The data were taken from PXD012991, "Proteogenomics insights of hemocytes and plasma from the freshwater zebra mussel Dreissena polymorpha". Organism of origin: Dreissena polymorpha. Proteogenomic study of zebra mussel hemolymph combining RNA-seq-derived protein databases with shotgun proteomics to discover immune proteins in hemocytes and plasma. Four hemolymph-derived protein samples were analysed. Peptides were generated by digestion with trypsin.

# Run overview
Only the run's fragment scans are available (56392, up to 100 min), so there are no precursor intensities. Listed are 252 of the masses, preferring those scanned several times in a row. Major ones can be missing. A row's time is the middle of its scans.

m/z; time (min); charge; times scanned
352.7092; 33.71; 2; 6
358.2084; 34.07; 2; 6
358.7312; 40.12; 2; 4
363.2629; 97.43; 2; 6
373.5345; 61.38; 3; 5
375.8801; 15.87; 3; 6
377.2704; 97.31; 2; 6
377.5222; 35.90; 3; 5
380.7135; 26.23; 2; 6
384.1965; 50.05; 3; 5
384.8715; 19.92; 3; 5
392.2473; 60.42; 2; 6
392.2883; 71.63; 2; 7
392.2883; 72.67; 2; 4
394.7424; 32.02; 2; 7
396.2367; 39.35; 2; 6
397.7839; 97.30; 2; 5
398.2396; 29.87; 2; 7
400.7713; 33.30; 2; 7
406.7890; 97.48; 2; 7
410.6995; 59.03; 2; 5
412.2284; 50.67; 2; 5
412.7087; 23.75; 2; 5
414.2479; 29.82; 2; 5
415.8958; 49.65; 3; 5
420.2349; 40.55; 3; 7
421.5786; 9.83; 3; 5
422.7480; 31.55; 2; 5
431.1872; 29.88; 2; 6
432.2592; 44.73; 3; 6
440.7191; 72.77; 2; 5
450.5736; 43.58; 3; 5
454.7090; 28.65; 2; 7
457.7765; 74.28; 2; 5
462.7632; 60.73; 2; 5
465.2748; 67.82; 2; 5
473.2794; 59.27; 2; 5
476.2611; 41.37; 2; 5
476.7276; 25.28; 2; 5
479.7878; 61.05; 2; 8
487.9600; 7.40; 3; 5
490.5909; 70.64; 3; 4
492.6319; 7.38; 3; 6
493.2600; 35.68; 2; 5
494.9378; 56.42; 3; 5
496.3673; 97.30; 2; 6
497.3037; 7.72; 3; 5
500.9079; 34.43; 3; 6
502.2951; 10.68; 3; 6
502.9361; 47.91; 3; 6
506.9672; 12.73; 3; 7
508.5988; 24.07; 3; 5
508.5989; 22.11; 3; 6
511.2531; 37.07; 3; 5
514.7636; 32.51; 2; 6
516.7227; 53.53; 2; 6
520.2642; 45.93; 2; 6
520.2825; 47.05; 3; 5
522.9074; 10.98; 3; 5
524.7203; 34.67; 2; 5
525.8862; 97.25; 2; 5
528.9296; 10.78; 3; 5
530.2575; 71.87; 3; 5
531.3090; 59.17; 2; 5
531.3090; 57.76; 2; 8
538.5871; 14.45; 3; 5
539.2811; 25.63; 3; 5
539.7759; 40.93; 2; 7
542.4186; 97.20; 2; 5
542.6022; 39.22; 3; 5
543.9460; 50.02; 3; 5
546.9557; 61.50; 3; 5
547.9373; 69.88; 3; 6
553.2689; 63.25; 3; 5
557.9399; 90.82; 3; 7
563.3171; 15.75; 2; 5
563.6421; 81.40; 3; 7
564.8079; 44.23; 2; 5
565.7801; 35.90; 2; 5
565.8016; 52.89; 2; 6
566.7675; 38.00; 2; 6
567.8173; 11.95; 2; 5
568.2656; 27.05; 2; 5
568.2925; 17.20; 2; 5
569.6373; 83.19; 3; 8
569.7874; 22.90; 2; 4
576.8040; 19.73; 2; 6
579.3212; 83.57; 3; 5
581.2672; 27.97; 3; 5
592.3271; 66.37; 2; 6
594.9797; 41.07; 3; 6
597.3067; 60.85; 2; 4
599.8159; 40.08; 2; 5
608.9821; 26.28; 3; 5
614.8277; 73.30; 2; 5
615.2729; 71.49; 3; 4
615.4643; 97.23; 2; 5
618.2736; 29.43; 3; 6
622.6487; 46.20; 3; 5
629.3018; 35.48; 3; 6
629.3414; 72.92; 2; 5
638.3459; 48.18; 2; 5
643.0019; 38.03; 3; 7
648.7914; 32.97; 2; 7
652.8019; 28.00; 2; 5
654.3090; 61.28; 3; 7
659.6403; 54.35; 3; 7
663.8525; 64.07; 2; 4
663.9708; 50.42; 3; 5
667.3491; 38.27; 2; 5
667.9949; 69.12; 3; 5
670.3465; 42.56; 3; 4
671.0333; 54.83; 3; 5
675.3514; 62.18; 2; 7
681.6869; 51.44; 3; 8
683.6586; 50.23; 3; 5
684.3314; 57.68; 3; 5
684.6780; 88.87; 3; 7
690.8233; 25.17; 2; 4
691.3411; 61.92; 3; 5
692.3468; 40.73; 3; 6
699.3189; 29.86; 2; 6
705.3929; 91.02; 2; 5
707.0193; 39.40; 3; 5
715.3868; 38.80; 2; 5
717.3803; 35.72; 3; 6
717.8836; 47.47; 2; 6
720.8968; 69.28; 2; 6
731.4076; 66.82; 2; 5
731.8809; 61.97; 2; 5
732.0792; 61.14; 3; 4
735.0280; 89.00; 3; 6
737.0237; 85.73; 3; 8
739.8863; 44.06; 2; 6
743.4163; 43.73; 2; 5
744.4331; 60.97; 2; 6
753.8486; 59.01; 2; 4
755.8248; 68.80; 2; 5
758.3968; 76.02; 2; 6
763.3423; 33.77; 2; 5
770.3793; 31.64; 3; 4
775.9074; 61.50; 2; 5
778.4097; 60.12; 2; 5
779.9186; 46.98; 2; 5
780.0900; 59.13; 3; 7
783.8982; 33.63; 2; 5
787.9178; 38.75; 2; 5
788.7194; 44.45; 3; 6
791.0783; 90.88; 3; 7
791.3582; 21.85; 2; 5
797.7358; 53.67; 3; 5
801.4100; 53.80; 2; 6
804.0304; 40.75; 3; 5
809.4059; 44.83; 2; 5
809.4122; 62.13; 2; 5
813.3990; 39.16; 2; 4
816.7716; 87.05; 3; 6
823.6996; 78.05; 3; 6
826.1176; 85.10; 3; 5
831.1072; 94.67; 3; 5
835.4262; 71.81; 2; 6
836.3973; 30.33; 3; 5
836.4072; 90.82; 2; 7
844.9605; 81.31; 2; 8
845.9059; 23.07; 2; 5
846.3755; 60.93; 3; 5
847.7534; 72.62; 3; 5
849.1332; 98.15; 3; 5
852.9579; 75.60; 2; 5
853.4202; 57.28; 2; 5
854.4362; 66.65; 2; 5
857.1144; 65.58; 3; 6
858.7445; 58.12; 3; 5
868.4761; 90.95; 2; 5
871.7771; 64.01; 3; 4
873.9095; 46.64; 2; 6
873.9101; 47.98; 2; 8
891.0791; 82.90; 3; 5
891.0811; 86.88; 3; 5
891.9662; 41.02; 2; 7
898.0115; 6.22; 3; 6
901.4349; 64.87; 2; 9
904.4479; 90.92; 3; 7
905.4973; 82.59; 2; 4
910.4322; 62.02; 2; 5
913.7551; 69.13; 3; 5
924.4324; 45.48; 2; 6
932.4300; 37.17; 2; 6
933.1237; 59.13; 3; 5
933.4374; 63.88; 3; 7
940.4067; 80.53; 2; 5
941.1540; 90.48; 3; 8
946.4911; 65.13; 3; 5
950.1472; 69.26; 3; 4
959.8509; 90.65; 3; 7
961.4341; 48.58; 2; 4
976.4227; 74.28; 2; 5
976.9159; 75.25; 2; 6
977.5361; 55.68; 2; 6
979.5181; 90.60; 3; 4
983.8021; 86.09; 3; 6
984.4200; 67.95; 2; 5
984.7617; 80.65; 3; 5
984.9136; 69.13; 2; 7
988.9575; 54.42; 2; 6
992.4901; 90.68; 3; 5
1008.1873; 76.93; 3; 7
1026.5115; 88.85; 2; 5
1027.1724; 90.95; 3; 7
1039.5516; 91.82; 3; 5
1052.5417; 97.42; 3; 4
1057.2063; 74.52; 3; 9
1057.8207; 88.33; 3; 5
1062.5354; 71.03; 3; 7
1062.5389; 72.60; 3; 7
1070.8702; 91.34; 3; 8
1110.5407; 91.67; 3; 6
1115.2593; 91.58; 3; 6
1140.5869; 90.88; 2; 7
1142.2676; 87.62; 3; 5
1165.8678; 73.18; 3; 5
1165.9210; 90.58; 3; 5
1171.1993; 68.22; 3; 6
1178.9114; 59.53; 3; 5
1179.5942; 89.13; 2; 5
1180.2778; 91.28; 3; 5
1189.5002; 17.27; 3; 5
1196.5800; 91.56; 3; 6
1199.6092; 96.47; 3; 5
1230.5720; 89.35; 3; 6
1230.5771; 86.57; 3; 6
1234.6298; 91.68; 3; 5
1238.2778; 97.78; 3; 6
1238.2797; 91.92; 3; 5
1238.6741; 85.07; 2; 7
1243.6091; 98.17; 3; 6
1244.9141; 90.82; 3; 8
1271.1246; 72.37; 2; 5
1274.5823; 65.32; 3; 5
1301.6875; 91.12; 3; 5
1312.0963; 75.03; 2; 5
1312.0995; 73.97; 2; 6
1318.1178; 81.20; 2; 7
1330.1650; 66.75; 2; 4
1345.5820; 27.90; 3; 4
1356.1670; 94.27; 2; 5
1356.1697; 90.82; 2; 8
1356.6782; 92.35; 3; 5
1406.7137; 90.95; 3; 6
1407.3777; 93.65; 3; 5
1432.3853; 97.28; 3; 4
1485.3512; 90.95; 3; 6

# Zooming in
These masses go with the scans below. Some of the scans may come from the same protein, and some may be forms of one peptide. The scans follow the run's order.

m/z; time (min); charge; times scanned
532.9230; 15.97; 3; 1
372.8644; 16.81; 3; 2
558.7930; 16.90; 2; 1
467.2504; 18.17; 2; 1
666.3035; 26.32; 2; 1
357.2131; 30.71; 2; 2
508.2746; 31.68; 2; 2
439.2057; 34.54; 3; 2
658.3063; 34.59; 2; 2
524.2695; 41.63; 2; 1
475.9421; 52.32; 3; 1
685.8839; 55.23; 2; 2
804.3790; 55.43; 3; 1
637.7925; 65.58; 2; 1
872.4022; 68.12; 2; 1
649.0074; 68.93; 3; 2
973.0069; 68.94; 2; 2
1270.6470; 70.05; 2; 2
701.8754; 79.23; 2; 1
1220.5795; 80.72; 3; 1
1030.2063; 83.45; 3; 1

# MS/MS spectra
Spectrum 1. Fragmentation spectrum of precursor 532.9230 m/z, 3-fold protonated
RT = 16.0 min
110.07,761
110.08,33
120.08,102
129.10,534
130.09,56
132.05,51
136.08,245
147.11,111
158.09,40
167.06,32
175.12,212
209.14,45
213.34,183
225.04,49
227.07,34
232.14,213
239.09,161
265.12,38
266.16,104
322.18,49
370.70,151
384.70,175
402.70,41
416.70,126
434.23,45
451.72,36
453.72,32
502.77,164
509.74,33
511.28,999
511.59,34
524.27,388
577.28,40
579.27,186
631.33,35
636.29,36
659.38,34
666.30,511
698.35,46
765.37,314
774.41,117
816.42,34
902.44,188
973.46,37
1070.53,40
Best match: HKNM[Oxidation]PAHVSPC[Carbamidomethyl]FR, firm, 99%
Assignments: 110.07: Imm-H, 120.08: Imm-F, 158.09: y1-17, 175.12: y1, 266.16: b2, 322.18: y2, 416.70: b7^2, 451.72: y7^2, 509.74: b9^2, 511.59: parent-64^3, 579.27: y4, 631.33: b6-64, 666.30: y5, 765.37: y6, 902.44: y7, 973.46: y8, 1070.53: y9

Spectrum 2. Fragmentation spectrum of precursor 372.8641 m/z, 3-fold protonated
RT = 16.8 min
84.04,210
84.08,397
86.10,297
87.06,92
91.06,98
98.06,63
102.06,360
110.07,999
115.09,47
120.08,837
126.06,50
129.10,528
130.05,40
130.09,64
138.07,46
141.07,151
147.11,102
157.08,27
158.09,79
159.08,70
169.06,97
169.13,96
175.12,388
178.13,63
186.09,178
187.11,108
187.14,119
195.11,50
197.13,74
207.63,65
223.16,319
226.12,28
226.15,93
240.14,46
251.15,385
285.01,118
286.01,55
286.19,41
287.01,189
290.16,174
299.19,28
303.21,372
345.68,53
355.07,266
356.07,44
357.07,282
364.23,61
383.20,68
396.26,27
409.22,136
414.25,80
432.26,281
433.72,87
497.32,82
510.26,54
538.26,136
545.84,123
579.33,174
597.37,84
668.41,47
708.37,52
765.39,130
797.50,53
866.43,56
Best match: HLTGEFEKR, firm, 99%
Assignments: 84.04: Imm-E-18, 84.08: Imm-K-17, 86.10: Imm-L/I, 102.06: Imm-E, 110.07: Imm-H, 120.08: Imm-F, 141.07: int(TG-18), 158.09: y1-17, 159.08: int(TG), 175.12: y1, 207.63: y3-18^2, 223.16: a2, 251.15: b2, 286.19: y2-17, 290.16: y4^2, 303.21: y2, 345.68: y5-18^2, 383.20: y6^2, 409.22: b4, 414.25: y3-18, 432.26: y3, 433.72: y7^2, 510.26: a5, 538.26: b5, 579.33: y4, 708.37: y5, 765.39: y6, 866.43: y7

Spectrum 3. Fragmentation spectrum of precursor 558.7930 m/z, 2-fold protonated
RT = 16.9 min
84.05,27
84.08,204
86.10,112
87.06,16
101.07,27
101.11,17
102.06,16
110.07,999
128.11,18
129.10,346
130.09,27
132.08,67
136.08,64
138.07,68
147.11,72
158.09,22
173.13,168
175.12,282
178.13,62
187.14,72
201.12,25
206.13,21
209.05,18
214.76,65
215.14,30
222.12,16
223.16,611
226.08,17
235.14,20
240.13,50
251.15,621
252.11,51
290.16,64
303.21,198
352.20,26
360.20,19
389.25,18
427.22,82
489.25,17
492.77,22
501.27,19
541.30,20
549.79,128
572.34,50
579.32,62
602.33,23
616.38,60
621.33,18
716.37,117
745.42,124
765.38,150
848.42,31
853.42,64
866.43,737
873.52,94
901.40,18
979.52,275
The same neutral mass as scan 2, in a different charge state and at about the same time. Shared peaks include that scan's b2, y1, y2, y4, y6 and y7.
Best match: HLTGEFEKR, firm, 99%
Assignments: 84.05: Imm-E-18, 84.08: Imm-K-17, 86.10: Imm-L/I, 101.11: Imm-K, 102.06: Imm-E, 110.07: Imm-H, 158.09: y1-17, 175.12: y1, 187.14: int(LT-28), 215.14: int(LT), 223.16: a2, 251.15: b2, 303.21: y2, 352.20: b3, 549.79: parent-18^2, 579.32: y4, 765.38: y6, 866.43: y7, 979.52: y8

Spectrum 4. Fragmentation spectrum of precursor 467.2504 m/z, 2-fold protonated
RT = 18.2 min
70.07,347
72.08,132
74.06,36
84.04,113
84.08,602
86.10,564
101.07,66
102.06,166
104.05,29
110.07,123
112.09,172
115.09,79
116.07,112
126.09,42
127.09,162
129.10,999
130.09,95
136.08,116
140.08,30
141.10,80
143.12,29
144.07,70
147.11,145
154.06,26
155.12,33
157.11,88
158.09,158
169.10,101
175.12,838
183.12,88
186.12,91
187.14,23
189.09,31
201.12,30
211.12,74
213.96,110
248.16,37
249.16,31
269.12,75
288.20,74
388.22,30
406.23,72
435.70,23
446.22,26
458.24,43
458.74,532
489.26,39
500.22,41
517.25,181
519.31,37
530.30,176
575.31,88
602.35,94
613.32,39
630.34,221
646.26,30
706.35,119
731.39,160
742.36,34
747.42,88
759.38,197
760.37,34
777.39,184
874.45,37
Best match: RAMSALER, firm, 99%
Assignments: 84.04: Imm-E-18, 86.10: Imm-L/I, 102.06: Imm-E, 104.05: Imm-M, 112.09: Imm-R-17, 157.11: y1-18, 158.09: y1-17, 175.12: y1, 211.12: b2-17, 446.22: b4, 458.24: parent-18^2, 458.74: parent-17^2, 489.26: a5, 500.22: b5-17, 517.25: b5, 575.31: y5, 602.35: a6, 613.32: b6-17, 630.34: b6, 706.35: y6, 731.39: a7, 742.36: b7-17, 759.38: b7, 760.37: y7-17, 777.39: y7

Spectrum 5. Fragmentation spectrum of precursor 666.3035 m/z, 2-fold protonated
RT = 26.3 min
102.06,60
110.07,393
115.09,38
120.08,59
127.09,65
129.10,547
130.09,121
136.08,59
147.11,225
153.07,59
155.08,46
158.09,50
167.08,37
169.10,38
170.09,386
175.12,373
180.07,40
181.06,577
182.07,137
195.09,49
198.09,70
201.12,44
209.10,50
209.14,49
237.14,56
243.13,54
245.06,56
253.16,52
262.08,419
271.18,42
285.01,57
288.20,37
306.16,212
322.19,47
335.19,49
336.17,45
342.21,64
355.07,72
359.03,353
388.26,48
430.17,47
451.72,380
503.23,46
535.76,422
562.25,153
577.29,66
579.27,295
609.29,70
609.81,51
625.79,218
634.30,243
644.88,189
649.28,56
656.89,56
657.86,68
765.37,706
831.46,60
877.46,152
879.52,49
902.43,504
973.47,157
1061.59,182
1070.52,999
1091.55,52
Relative to scan 1, this peptide measures about 265.15 Da lighter. Shared peaks include scan 1's y1, y2, y4, y6, y7, y7^2, y8 and y9.
Best match: NM[Oxidation]PAHVSPC[Carbamidomethyl]FR, firm, 99%
Assignments: 110.07: Imm-H, 120.08: Imm-F, 158.09: y1-17, 169.10: int(PA), 175.12: y1, 198.09: b2-64, 209.10: int(AH), 209.14: int(HV-28), 237.14: int(HV), 245.06: b2-17, 262.08: b2, 306.16: int(PAH), 322.19: y2, 430.17: b4, 451.72: y7^2, 535.76: y9^2, 579.27: y4, 634.30: parent-64^2, 765.37: y6, 902.43: y7, 973.47: y8, 1070.52: y9

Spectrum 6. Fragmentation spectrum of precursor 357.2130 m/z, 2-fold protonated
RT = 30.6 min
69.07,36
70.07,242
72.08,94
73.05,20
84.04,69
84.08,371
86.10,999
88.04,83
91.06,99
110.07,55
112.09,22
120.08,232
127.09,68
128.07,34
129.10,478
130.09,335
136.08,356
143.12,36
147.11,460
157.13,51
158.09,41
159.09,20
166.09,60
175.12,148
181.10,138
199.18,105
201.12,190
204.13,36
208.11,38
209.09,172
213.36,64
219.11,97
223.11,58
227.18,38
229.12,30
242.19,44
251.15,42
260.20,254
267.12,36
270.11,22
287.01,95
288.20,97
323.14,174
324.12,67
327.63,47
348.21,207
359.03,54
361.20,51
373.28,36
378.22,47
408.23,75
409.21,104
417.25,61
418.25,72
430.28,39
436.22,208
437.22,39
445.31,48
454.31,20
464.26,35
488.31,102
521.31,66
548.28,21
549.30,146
Best match: none found

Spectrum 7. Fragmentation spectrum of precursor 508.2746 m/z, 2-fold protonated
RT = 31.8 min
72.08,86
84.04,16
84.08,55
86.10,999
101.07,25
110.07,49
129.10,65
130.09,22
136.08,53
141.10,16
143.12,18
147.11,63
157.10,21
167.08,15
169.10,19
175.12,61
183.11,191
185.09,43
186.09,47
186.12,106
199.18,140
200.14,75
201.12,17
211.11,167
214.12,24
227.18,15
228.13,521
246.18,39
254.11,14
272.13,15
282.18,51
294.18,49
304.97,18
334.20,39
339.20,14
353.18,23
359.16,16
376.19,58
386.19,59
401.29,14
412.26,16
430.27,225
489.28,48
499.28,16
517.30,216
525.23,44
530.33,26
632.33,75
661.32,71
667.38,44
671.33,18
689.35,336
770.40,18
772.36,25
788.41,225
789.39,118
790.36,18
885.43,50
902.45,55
Best match: LNVGDSPSVK, firm, 99%
Assignments: 72.08: Imm-V, 84.08: Imm-K-17, 86.10: Imm-L/I, 129.10: y1-18, 130.09: y1-17, 147.11: y1, 157.10: int(VG), 167.08: int(SP-18), 185.09: int(SP), 186.12: int(NV-28), 200.14: a2, 211.11: b2-17, 214.12: int(NV), 228.13: b2, 246.18: y2, 272.13: int(VGD), 412.26: y4-18, 430.27: y4, 499.28: y5-18, 517.30: y5, 632.33: y6, 671.33: y7-18, 689.35: y7, 770.40: y8-18, 788.41: y8, 885.43: y9-17, 902.45: y9

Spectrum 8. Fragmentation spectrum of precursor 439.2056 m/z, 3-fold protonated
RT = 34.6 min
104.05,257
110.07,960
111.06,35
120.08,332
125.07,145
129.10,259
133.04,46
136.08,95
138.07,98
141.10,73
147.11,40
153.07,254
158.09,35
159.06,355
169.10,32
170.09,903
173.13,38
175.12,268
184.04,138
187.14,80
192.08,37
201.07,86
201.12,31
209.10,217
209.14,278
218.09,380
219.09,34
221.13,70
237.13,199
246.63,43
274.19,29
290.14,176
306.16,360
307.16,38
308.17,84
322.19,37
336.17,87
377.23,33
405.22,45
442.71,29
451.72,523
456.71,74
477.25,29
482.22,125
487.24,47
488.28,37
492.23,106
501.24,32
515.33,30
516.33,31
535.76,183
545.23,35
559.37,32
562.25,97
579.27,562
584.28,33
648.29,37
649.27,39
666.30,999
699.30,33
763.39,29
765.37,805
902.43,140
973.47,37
Relative to scan 5, this peptide measures about 16.00 Da lighter. The peaks in common include that scan's y1, y2, y4, y6, y7, y7^2, y8 and y9^2.
Best match: NMPAHVSPC[Carbamidomethyl]FR, firm, 99%
Assignments: 104.05: Imm-M, 110.07: Imm-H, 120.08: Imm-F, 133.04: Imm-C(cam), 141.10: int(PA-28), 158.09: y1-17, 169.10: int(PA), 175.12: y1, 209.10: int(AH), 209.14: int(HV-28), 218.09: a2, 237.13: int(HV), 290.14: y4^2, 306.16: int(PAH), 308.17: int(AHV), 322.19: y2, 405.22: int(PAHV), 442.71: y7-18^2, 451.72: y7^2, 482.22: y3, 487.24: y8^2, 535.76: y9^2, 562.25: y4-17, 579.27: y4, 648.29: y5-18, 649.27: y5-17, 666.30: y5, 765.37: y6, 902.43: y7, 973.47: y8

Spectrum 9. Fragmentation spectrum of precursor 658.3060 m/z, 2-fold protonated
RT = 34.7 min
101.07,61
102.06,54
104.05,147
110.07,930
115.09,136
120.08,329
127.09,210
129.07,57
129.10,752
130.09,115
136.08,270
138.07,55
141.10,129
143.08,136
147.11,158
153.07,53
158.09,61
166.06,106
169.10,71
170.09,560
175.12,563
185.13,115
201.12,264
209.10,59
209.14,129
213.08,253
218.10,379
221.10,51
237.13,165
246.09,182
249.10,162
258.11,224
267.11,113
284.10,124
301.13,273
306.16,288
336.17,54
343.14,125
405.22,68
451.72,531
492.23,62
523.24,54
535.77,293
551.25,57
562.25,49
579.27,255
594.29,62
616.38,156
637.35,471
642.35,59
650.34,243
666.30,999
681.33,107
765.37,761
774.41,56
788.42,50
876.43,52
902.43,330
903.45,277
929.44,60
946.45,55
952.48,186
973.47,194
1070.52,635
Same neutral mass as scan 8, in a different charge state and at about the same time. Shared peaks include scan 8's y1, y4, y5, y6, y7, y7^2, y8 and y9^2.
Best match: NMPAHVSPC[Carbamidomethyl]FR, firm, 99%
Assignments: 104.05: Imm-M, 110.07: Imm-H, 120.08: Imm-F, 141.10: int(PA-28), 158.09: y1-17, 169.10: int(PA), 175.12: y1, 209.10: int(AH), 209.14: int(HV-28), 218.10: a2, 237.13: int(HV), 246.09: b2, 306.16: int(PAH), 343.14: b3, 405.22: int(PAHV), 451.72: y7^2, 535.77: y9^2, 551.25: b5, 562.25: y4-17, 579.27: y4, 666.30: y5, 765.37: y6, 902.43: y7, 973.47: y8, 1070.52: y9

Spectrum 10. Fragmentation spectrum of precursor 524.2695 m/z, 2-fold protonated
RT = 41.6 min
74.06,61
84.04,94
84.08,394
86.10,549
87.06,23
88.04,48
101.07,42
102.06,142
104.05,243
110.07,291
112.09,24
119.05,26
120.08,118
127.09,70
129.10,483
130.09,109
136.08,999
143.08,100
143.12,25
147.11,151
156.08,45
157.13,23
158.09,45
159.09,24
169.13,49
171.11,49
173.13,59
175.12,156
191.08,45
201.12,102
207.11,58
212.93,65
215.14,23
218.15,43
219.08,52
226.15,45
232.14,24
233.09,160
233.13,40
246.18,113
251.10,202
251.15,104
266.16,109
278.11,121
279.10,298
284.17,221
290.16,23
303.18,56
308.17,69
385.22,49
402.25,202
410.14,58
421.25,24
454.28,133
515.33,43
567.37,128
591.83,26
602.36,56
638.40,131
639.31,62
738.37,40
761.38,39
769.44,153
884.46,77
Best match: YDMAIGLHK, firm, 99%
Assignments: 84.08: Imm-K-17, 86.10: Imm-L/I, 88.04: Imm-D, 104.05: Imm-M, 110.07: Imm-H, 129.10: y1-18, 130.09: y1-17, 136.08: Imm-Y, 143.12: int(IG-28), 147.11: y1, 171.11: int(IG), 251.10: a2, 251.15: int(LH), 266.16: y2-18, 279.10: b2, 284.17: y2, 308.17: int(GLH), 385.22: y7^2, 410.14: b3, 421.25: int(IGLH), 454.28: y4, 567.37: y5, 638.40: y6, 769.44: y7, 884.46: y8

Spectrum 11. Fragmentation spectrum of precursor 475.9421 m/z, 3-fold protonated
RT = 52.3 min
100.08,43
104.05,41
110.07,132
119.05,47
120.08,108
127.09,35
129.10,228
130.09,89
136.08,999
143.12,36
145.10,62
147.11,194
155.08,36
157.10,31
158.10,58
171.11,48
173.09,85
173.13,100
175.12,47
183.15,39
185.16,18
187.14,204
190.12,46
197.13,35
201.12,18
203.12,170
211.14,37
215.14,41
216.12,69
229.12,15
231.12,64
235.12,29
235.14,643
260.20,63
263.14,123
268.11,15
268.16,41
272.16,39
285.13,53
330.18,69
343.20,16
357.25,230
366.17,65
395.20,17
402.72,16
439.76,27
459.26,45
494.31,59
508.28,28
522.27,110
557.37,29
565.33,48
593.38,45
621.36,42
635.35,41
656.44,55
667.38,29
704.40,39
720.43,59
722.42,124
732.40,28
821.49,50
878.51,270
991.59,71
Best match: YVATLGVEVHPLK, firm, 99%
Assignments: 110.07: Imm-H, 129.10: y1-18, 130.09: y1-17, 136.08: Imm-Y, 143.12: int(VA-28), 145.10: int(AT-28), 147.11: y1, 155.08: int(AT-18), 157.10: int(GV), 171.11: int(VA), 173.09: int(AT), 183.15: int(PL-28), 187.14: int(TL-28), 197.13: int(TL-18), 201.12: int(VE-28), 211.14: int(PL), 215.14: int(TL), 229.12: int(VE), 235.12: int(HP), 235.14: a2, 260.20: y2, 263.14: b2, 272.16: int(VAT), 343.20: int(ATLG), 357.25: y3, 366.17: int(EVH), 439.76: y8^2, 494.31: y4, 593.38: y5, 704.40: b7, 722.42: y6, 821.49: y7, 878.51: y8, 991.59: y9

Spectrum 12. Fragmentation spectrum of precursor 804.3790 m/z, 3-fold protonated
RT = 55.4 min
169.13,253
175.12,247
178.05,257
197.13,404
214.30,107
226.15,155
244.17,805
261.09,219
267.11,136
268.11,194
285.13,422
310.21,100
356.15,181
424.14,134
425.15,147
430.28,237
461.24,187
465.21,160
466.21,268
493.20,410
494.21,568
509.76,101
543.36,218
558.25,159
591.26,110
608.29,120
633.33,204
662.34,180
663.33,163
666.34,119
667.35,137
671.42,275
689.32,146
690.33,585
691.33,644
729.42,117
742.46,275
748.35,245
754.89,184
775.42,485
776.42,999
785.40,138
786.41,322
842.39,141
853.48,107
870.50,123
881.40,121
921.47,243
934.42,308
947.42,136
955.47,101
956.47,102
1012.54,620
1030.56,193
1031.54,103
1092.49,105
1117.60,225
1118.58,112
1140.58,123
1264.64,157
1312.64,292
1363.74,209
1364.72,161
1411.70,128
Best match: FHTNRGEIC[Carbamidomethyl]FNVWDTAGQEK selected as M+2, good, 85%
Assignments: 285.13: b2, 461.24: y4, 558.25: b9^2, 633.33: y6, 748.35: y7, 842.39: b7, 934.42: y8, 955.47: b8, 956.47: b8 iso1

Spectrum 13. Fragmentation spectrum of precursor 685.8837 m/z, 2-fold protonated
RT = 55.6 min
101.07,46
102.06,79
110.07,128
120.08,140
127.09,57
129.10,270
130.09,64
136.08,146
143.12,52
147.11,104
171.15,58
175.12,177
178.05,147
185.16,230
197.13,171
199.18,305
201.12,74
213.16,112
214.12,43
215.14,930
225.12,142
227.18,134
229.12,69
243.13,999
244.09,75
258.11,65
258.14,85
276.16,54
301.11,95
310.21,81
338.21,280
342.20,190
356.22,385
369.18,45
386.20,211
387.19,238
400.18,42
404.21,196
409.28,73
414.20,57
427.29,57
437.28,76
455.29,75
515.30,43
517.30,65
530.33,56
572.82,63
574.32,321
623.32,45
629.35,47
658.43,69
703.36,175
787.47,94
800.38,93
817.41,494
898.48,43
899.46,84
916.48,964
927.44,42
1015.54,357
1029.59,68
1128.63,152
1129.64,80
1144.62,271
Best match: ELLVVNEGIQEK, good, 90%
Assignments: 101.07: Imm-Q, 102.06: a1, 129.10: y1-18, 130.09: y1-17, 147.11: y1, 185.16: int(LV-28), 199.18: int(LL-28), 213.16: int(LV), 214.12: int(VN), 215.14: a2, 225.12: b2-18, 227.18: int(LL), 243.13: b2, 244.09: int(NE), 258.11: int(QE), 258.14: y2-18, 276.16: y2, 301.11: int(NEG), 338.21: b3-18, 356.22: b3, 386.20: y3-18, 387.19: y3-17, 400.18: int(VNEG), 404.21: y3, 414.20: int(NEGI), 427.29: a4, 437.28: b4-18, 455.29: b4, 517.30: y4, 574.32: y5, 703.36: y6, 800.38: y7-17, 817.41: y7, 899.46: y8-17, 916.48: y8, 1015.54: y9, 1128.63: y10

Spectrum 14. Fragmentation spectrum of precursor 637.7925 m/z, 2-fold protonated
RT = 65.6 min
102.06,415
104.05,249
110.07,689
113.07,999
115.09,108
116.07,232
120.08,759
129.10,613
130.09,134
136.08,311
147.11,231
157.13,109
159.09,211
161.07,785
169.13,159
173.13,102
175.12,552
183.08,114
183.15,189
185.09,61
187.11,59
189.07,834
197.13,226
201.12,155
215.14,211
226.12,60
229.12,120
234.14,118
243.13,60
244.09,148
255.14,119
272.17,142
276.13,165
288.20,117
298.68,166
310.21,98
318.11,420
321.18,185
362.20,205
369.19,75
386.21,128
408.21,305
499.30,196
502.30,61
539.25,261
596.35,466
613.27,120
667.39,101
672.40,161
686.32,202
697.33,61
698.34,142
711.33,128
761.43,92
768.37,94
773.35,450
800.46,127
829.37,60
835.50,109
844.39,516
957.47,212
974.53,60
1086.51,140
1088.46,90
Best match: GMELASFMSSSK, firm, 99%
Assignments: 102.06: Imm-E, 104.05: Imm-M, 120.08: Imm-F, 129.10: y1-18, 130.09: y1-17, 147.11: y1, 161.07: a2, 189.07: b2, 234.14: y2, 318.11: b3, 321.18: y3, 408.21: y4, 539.25: y5, 686.32: y6, 773.35: y7, 844.39: y8, 957.47: y9, 1086.51: y10

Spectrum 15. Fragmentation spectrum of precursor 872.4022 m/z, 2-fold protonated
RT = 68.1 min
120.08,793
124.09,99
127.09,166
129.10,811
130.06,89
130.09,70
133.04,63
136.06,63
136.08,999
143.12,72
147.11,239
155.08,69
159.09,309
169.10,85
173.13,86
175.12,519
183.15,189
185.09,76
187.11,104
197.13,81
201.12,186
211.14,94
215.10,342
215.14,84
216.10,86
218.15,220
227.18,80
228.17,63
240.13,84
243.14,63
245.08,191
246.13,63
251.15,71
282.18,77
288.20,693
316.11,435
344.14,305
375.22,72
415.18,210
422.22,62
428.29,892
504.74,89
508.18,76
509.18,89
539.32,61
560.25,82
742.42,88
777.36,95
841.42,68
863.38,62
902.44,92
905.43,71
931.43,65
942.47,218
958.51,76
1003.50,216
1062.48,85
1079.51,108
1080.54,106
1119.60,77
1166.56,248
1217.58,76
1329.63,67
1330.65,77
Best match: VDEAYYTC[Carbamidomethyl]WQPLAK, firm, 99%
Assignments: 129.10: y1-18, 130.09: y1-17, 133.04: Imm-C(cam), 136.08: Imm-Y, 147.11: y1, 159.09: Imm-W, 187.11: a2, 201.12: y2-17, 215.10: b2, 218.15: y2, 282.18: int(PLA), 316.11: int(DEA), 344.14: b3, 415.18: b4, 428.29: y4, 539.32: y5-17, 742.42: y6, 902.44: y7, 1003.50: y8, 1166.56: y9, 1329.63: y10

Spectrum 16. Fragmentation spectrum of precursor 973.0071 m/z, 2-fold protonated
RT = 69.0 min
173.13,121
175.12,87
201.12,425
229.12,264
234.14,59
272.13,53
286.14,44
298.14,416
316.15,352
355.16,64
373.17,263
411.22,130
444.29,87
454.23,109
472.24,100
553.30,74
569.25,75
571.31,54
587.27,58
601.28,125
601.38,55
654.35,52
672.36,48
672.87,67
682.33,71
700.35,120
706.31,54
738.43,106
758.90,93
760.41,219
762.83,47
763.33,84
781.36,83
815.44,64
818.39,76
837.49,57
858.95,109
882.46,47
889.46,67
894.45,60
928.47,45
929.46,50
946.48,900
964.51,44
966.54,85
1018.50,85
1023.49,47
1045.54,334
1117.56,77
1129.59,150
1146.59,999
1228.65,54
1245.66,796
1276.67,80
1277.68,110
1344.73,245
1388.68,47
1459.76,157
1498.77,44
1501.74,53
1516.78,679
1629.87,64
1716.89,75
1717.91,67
Best match: DISIGDVVTVGEC[Carbamidomethyl]RPLSK, firm, 99%
Assignments: 201.12: a2, 229.12: b2, 234.14: y2, 272.13: int(GDV), 286.14: int(IGD), 298.14: b3-18, 316.15: b3, 373.17: int(SIGD), 411.22: b4-18, 601.28: b6, 672.36: a7, 672.87: y12^2, 682.33: b7-18, 700.35: b7, 758.90: y14^2, 760.41: y6, 815.44: y15^2, 858.95: y16^2, 882.46: b9-18, 889.46: y7, 928.47: y8-18, 929.46: y8-17, 946.48: y8, 1045.54: y9, 1146.59: y10, 1228.65: y11-17, 1245.66: y11, 1344.73: y12, 1459.76: y13, 1498.77: y14-18, 1501.74: b14, 1516.78: y14, 1629.87: y15, 1716.89: y16
Probably mixed in: TRHQEEIEEEENLFYEVHEVVVR/3 at m/z 971.81, with 175.12: y1, 738.43: y6, 781.36: b6, 837.49: y7, 966.54: y8, 1023.49: b8, 1129.59: y9, 1276.67: y10

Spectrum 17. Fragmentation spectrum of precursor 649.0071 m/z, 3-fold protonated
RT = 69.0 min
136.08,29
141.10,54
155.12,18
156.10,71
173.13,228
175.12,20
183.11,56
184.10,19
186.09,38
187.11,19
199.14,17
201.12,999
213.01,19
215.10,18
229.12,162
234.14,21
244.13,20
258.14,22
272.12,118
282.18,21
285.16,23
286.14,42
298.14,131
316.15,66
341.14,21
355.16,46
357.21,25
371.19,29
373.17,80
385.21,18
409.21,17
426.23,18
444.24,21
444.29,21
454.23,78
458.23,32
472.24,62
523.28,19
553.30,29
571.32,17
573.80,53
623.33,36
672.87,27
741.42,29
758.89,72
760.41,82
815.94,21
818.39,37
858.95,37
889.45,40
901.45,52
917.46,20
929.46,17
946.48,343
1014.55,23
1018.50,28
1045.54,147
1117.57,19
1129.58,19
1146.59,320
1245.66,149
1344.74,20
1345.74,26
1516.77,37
The same neutral mass as scan 16, in a different charge state and at about the same time. Recurring here: that scan's y9, y10, y11, y12, y12^2, y14, y14^2 and y16^2.
Best match: DISIGDVVTVGEC[Carbamidomethyl]RPLSK, firm, 99%
Assignments: 187.11: int(DV-28), 199.14: int(VV), 201.12: a2, 215.10: int(DV), 229.12: b2, 234.14: y2, 258.14: int(SIG), 272.12: int(GDV), 286.14: int(IGD), 298.14: b3-18, 316.15: b3, 357.21: int(VTVG), 371.19: int(GDVV), 373.17: int(SIGD), 385.21: int(IGDV), 444.29: y4, 523.28: y9^2, 573.80: y10^2, 623.33: y11^2, 672.87: y12^2, 758.89: y14^2, 760.41: y6, 858.95: y16^2, 889.45: y7, 929.46: y8-17, 946.48: y8, 1045.54: y9, 1146.59: y10, 1245.66: y11, 1344.74: y12, 1345.74: y12 iso1, 1516.77: y14

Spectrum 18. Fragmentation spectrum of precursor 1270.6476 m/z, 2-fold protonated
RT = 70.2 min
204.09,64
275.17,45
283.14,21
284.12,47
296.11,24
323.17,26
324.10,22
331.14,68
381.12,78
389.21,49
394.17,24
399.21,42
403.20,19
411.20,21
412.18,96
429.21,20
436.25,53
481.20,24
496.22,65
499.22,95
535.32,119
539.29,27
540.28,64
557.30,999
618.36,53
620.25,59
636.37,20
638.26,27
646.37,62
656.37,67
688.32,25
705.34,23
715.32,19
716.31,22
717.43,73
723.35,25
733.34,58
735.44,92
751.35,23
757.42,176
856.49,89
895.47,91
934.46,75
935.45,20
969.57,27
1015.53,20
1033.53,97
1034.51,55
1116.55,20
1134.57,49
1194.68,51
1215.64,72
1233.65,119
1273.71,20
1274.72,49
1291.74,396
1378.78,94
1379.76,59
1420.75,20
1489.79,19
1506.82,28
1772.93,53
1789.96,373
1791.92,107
Best match: GLC[Carbamidomethyl]YGSLPGEQSPPQLVTVPANGAK, firm, 99%
Assignments: 275.17: y3, 283.14: int(PAN), 284.12: int(PGE), 296.11: int(C[Carbamidomethyl]Y-28), 323.17: int(PPQ), 324.10: int(C[Carbamidomethyl]Y), 331.14: b3, 381.12: int(C[Carbamidomethyl]YG), 389.21: y4, 411.20: int(PANGA), 412.18: int(PGEQ), 436.25: int(PPQL), 499.22: int(PGEQS), 535.32: int(PPQLV), 540.28: y6-17, 557.30: y6, 620.25: b6-18, 636.37: int(PPQLVT), 638.26: b6, 646.37: y13^2, 656.37: y7, 733.34: b7-18, 757.42: y8, 856.49: y9, 895.47: y18^2, 969.57: y10, 1015.53: y21-17^2, 1194.68: y12, 1273.71: y13-18, 1291.74: y13, 1378.78: y14, 1489.79: y15-17, 1506.82: y15, 1789.96: y18

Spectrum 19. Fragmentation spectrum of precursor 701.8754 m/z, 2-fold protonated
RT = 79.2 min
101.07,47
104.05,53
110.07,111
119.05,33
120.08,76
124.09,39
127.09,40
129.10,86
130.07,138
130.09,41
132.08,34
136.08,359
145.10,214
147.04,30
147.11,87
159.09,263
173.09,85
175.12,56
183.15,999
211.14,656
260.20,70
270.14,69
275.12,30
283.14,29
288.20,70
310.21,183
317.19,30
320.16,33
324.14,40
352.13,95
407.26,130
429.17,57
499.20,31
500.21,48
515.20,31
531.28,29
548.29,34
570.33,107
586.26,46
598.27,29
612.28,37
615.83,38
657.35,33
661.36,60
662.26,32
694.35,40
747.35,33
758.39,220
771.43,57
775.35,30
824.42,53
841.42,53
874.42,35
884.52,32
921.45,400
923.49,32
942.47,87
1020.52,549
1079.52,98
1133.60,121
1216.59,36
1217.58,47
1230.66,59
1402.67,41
Best match: TAPIVYGMYFLK, firm, 99%
Assignments: 104.05: Imm-M, 120.08: Imm-F, 129.10: y1-18, 130.09: y1-17, 136.08: Imm-Y, 145.10: a2, 147.11: y1, 173.09: b2, 260.20: y2, 270.14: b3, 310.21: int(PIV), 320.16: int(VYG), 352.13: int(YGM), 407.26: y3, 499.20: int(GMYF), 515.20: int(YGMY), 570.33: y4, 615.83: y10^2, 758.39: y6, 921.45: y7, 1020.52: y8, 1133.60: y9, 1230.66: y10

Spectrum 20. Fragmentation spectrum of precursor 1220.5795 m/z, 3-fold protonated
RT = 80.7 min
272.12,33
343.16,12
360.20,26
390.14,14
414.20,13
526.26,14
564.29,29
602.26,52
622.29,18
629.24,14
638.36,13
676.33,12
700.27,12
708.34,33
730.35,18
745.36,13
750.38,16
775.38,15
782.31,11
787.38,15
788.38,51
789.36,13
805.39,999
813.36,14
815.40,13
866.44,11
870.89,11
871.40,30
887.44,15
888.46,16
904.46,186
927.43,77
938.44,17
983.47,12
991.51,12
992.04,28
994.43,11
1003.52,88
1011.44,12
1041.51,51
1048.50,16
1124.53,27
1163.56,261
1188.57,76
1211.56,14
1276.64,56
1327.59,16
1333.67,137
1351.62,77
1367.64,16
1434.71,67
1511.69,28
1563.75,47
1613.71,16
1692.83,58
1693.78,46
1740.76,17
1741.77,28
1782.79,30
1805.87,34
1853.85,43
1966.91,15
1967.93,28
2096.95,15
Best match: AAEAAGMKPDVFYC[Carbamidomethyl]TQLLEETGIC[Carbamidomethyl]VVPGSGFGQR selected as M+1, firm, 99%
Assignments: 272.12: b3, 343.16: b4, 360.20: y3, 390.14: int(C[Carbamidomethyl]TQ), 414.20: b5, 564.29: y5, 602.26: b7, 622.29: int(PDVFY), 676.33: b13^2, 708.34: y7, 730.35: b8, 782.31: int(PDVFYC[Carbamidomethyl]), 787.38: y8-18, 788.38: y8-17, 805.39: y8, 870.89: b16^2, 871.40: b16^2 iso1, 887.44: y9-17, 904.46: y9, 927.43: b17^2, 1003.52: y10, 1041.51: b11, 1048.50: b19^2, 1163.56: y11, 1188.57: b12, 1276.64: y12, 1333.67: y13, 1351.62: b13, 1434.71: y14, 1563.75: y15, 1740.76: b16, 1741.77: b16 iso1, 1805.87: y17, 1853.85: b17, 1966.91: b18

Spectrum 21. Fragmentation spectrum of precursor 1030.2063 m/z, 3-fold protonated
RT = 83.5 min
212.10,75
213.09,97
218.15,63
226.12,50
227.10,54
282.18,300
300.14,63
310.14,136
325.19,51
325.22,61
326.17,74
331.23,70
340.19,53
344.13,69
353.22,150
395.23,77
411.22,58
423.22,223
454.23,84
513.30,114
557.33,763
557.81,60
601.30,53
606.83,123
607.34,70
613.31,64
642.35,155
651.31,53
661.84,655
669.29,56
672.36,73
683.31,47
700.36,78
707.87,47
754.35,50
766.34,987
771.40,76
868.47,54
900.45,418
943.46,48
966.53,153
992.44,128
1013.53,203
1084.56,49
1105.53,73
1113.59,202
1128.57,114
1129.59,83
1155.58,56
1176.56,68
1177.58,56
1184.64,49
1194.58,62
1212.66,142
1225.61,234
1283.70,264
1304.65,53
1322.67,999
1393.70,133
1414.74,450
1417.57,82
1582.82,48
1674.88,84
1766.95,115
Best match: KLVGDPNLEFVAMPALAPPDLPMDPELAK, firm, 99%
Assignments: 212.10: int(PN), 213.09: int(DP), 218.15: y2, 227.10: int(PE), 282.18: int(PAL), 300.14: int(AMP), 310.14: int(PPD), 325.19: int(PNL), 326.17: int(PDL), 331.23: y3, 340.19: int(PEL), 344.13: int(PMD), 353.22: int(PALA), 411.22: int(PELA), 423.22: int(PPDL), 454.23: int(PNLE), 513.30: b5, 557.33: y5, 601.30: int(PNLEF), 606.83: b11^2, 613.31: y11^2, 642.35: b12^2, 661.84: y12^2, 669.29: int(PDLPMD), 672.36: y6, 683.31: int(PMDPEL), 700.36: int(PNLEFV), 707.87: b13^2, 900.45: y8, 966.53: b9, 1013.53: y9, 1113.59: b10, 1212.66: b11, 1225.61: y11, 1283.70: b12, 1304.65: y12-18, 1322.67: y12, 1393.70: y13, 1414.74: b13, 1582.82: b15, 1674.88: y16, 1766.95: b17

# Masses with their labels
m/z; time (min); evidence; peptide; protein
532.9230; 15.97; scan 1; HKNM[Oxidation]PAHVSPC[Carbamidomethyl]FR; Small ribosomal subunit protein uS17 (A0A9D4S2G2)
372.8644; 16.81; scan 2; HLTGEFEKR; GTP-binding nuclear protein (A0A9D4S683)
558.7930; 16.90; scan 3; HLTGEFEKR; GTP-binding nuclear protein (A0A9D4S683)
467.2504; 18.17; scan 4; RAMSALER; Alpha-2-macroglobulin domain-containing protein (A0A9D4DPQ8)
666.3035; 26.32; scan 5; NM[Oxidation]PAHVSPC[Carbamidomethyl]FR; Small ribosomal subunit protein uS17 (A0A9D4S2G2)
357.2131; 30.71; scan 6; no label; -
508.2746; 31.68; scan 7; LNVGDSPSVK; Alpha-2-macroglobulin domain-containing protein (A0A9D4DPQ8)
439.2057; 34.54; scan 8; NMPAHVSPC[Carbamidomethyl]FR; Small ribosomal subunit protein uS17 (A0A9D4S2G2)
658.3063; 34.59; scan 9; NMPAHVSPC[Carbamidomethyl]FR; Small ribosomal subunit protein uS17 (A0A9D4S2G2)
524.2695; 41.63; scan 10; YDMAIGLHK; Large ribosomal subunit protein eL36 (A0A9D4DAZ4)
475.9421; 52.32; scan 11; YVATLGVEVHPLK; GTP-binding nuclear protein (A0A9D4S683)
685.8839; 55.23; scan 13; ELLVVNEGIQEK; Alpha-2-macroglobulin domain-containing protein (A0A9D4DPQ8)
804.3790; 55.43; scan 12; FHTNRGEIC[Carbamidomethyl]FNVWDTAGQEK selected as M+2; GTP-binding nuclear protein (A0A9D4S683)
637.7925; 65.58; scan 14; GMELASFMSSSK; alanine transaminase (A0A9D4R0U8)
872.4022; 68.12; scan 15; VDEAYYTC[Carbamidomethyl]WQPLAK; Homogentisate 1,2-dioxygenase C-terminal domain-containing protein (A0A9D4CJ10)
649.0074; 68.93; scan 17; DISIGDVVTVGEC[Carbamidomethyl]RPLSK; Small ribosomal subunit protein uS17 (A0A9D4S2G2)
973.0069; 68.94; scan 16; DISIGDVVTVGEC[Carbamidomethyl]RPLSK; Small ribosomal subunit protein uS17 (A0A9D4S2G2)
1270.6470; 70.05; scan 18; GLC[Carbamidomethyl]YGSLPGEQSPPQLVTVPANGAK; Alpha-2-macroglobulin domain-containing protein (A0A9D4DPQ8)
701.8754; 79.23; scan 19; TAPIVYGMYFLK; Alpha-2-macroglobulin domain-containing protein (A0A9D4DPQ8)
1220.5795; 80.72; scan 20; AAEAAGMKPDVFYC[Carbamidomethyl]TQLLEETGIC[Carbamidomethyl]VVPGSGFGQR selected as M+1; alanine transaminase (A0A9D4R0U8)
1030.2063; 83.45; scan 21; KLVGDPNLEFVAMPALAPPDLPMDPELAK; GTP-binding nuclear protein (A0A9D4S683)

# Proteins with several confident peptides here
- Scans 1, 5, 8, 9, 16 and 17: 3 peptides of Small ribosomal subunit protein uS17 (DPMN_011404, A0A9D4S2G2). These scans cover residues 117-147 of its 169 residues.
- Scans 2, 3, 11, 12 and 21: 4 peptides of GTP-binding nuclear protein (DPMN_015507, A0A9D4S683). These scans cover residues 27-68 and 164-192 of its 213 residues.
- Scans 4, 7, 13, 18 and 19: 5 peptides of Alpha-2-macroglobulin domain-containing protein (DPMN_187017, A0A9D4DPQ8). These scans cover residues 468-492, 528-539, 567-576, 632-643 and 782-789 of its 946 residues.
- Scans 14 and 20: 2 peptides of alanine transaminase (DPMN_092291, A0A9D4R0U8). These scans cover residues 314-325 and 438-471 of its 507 residues.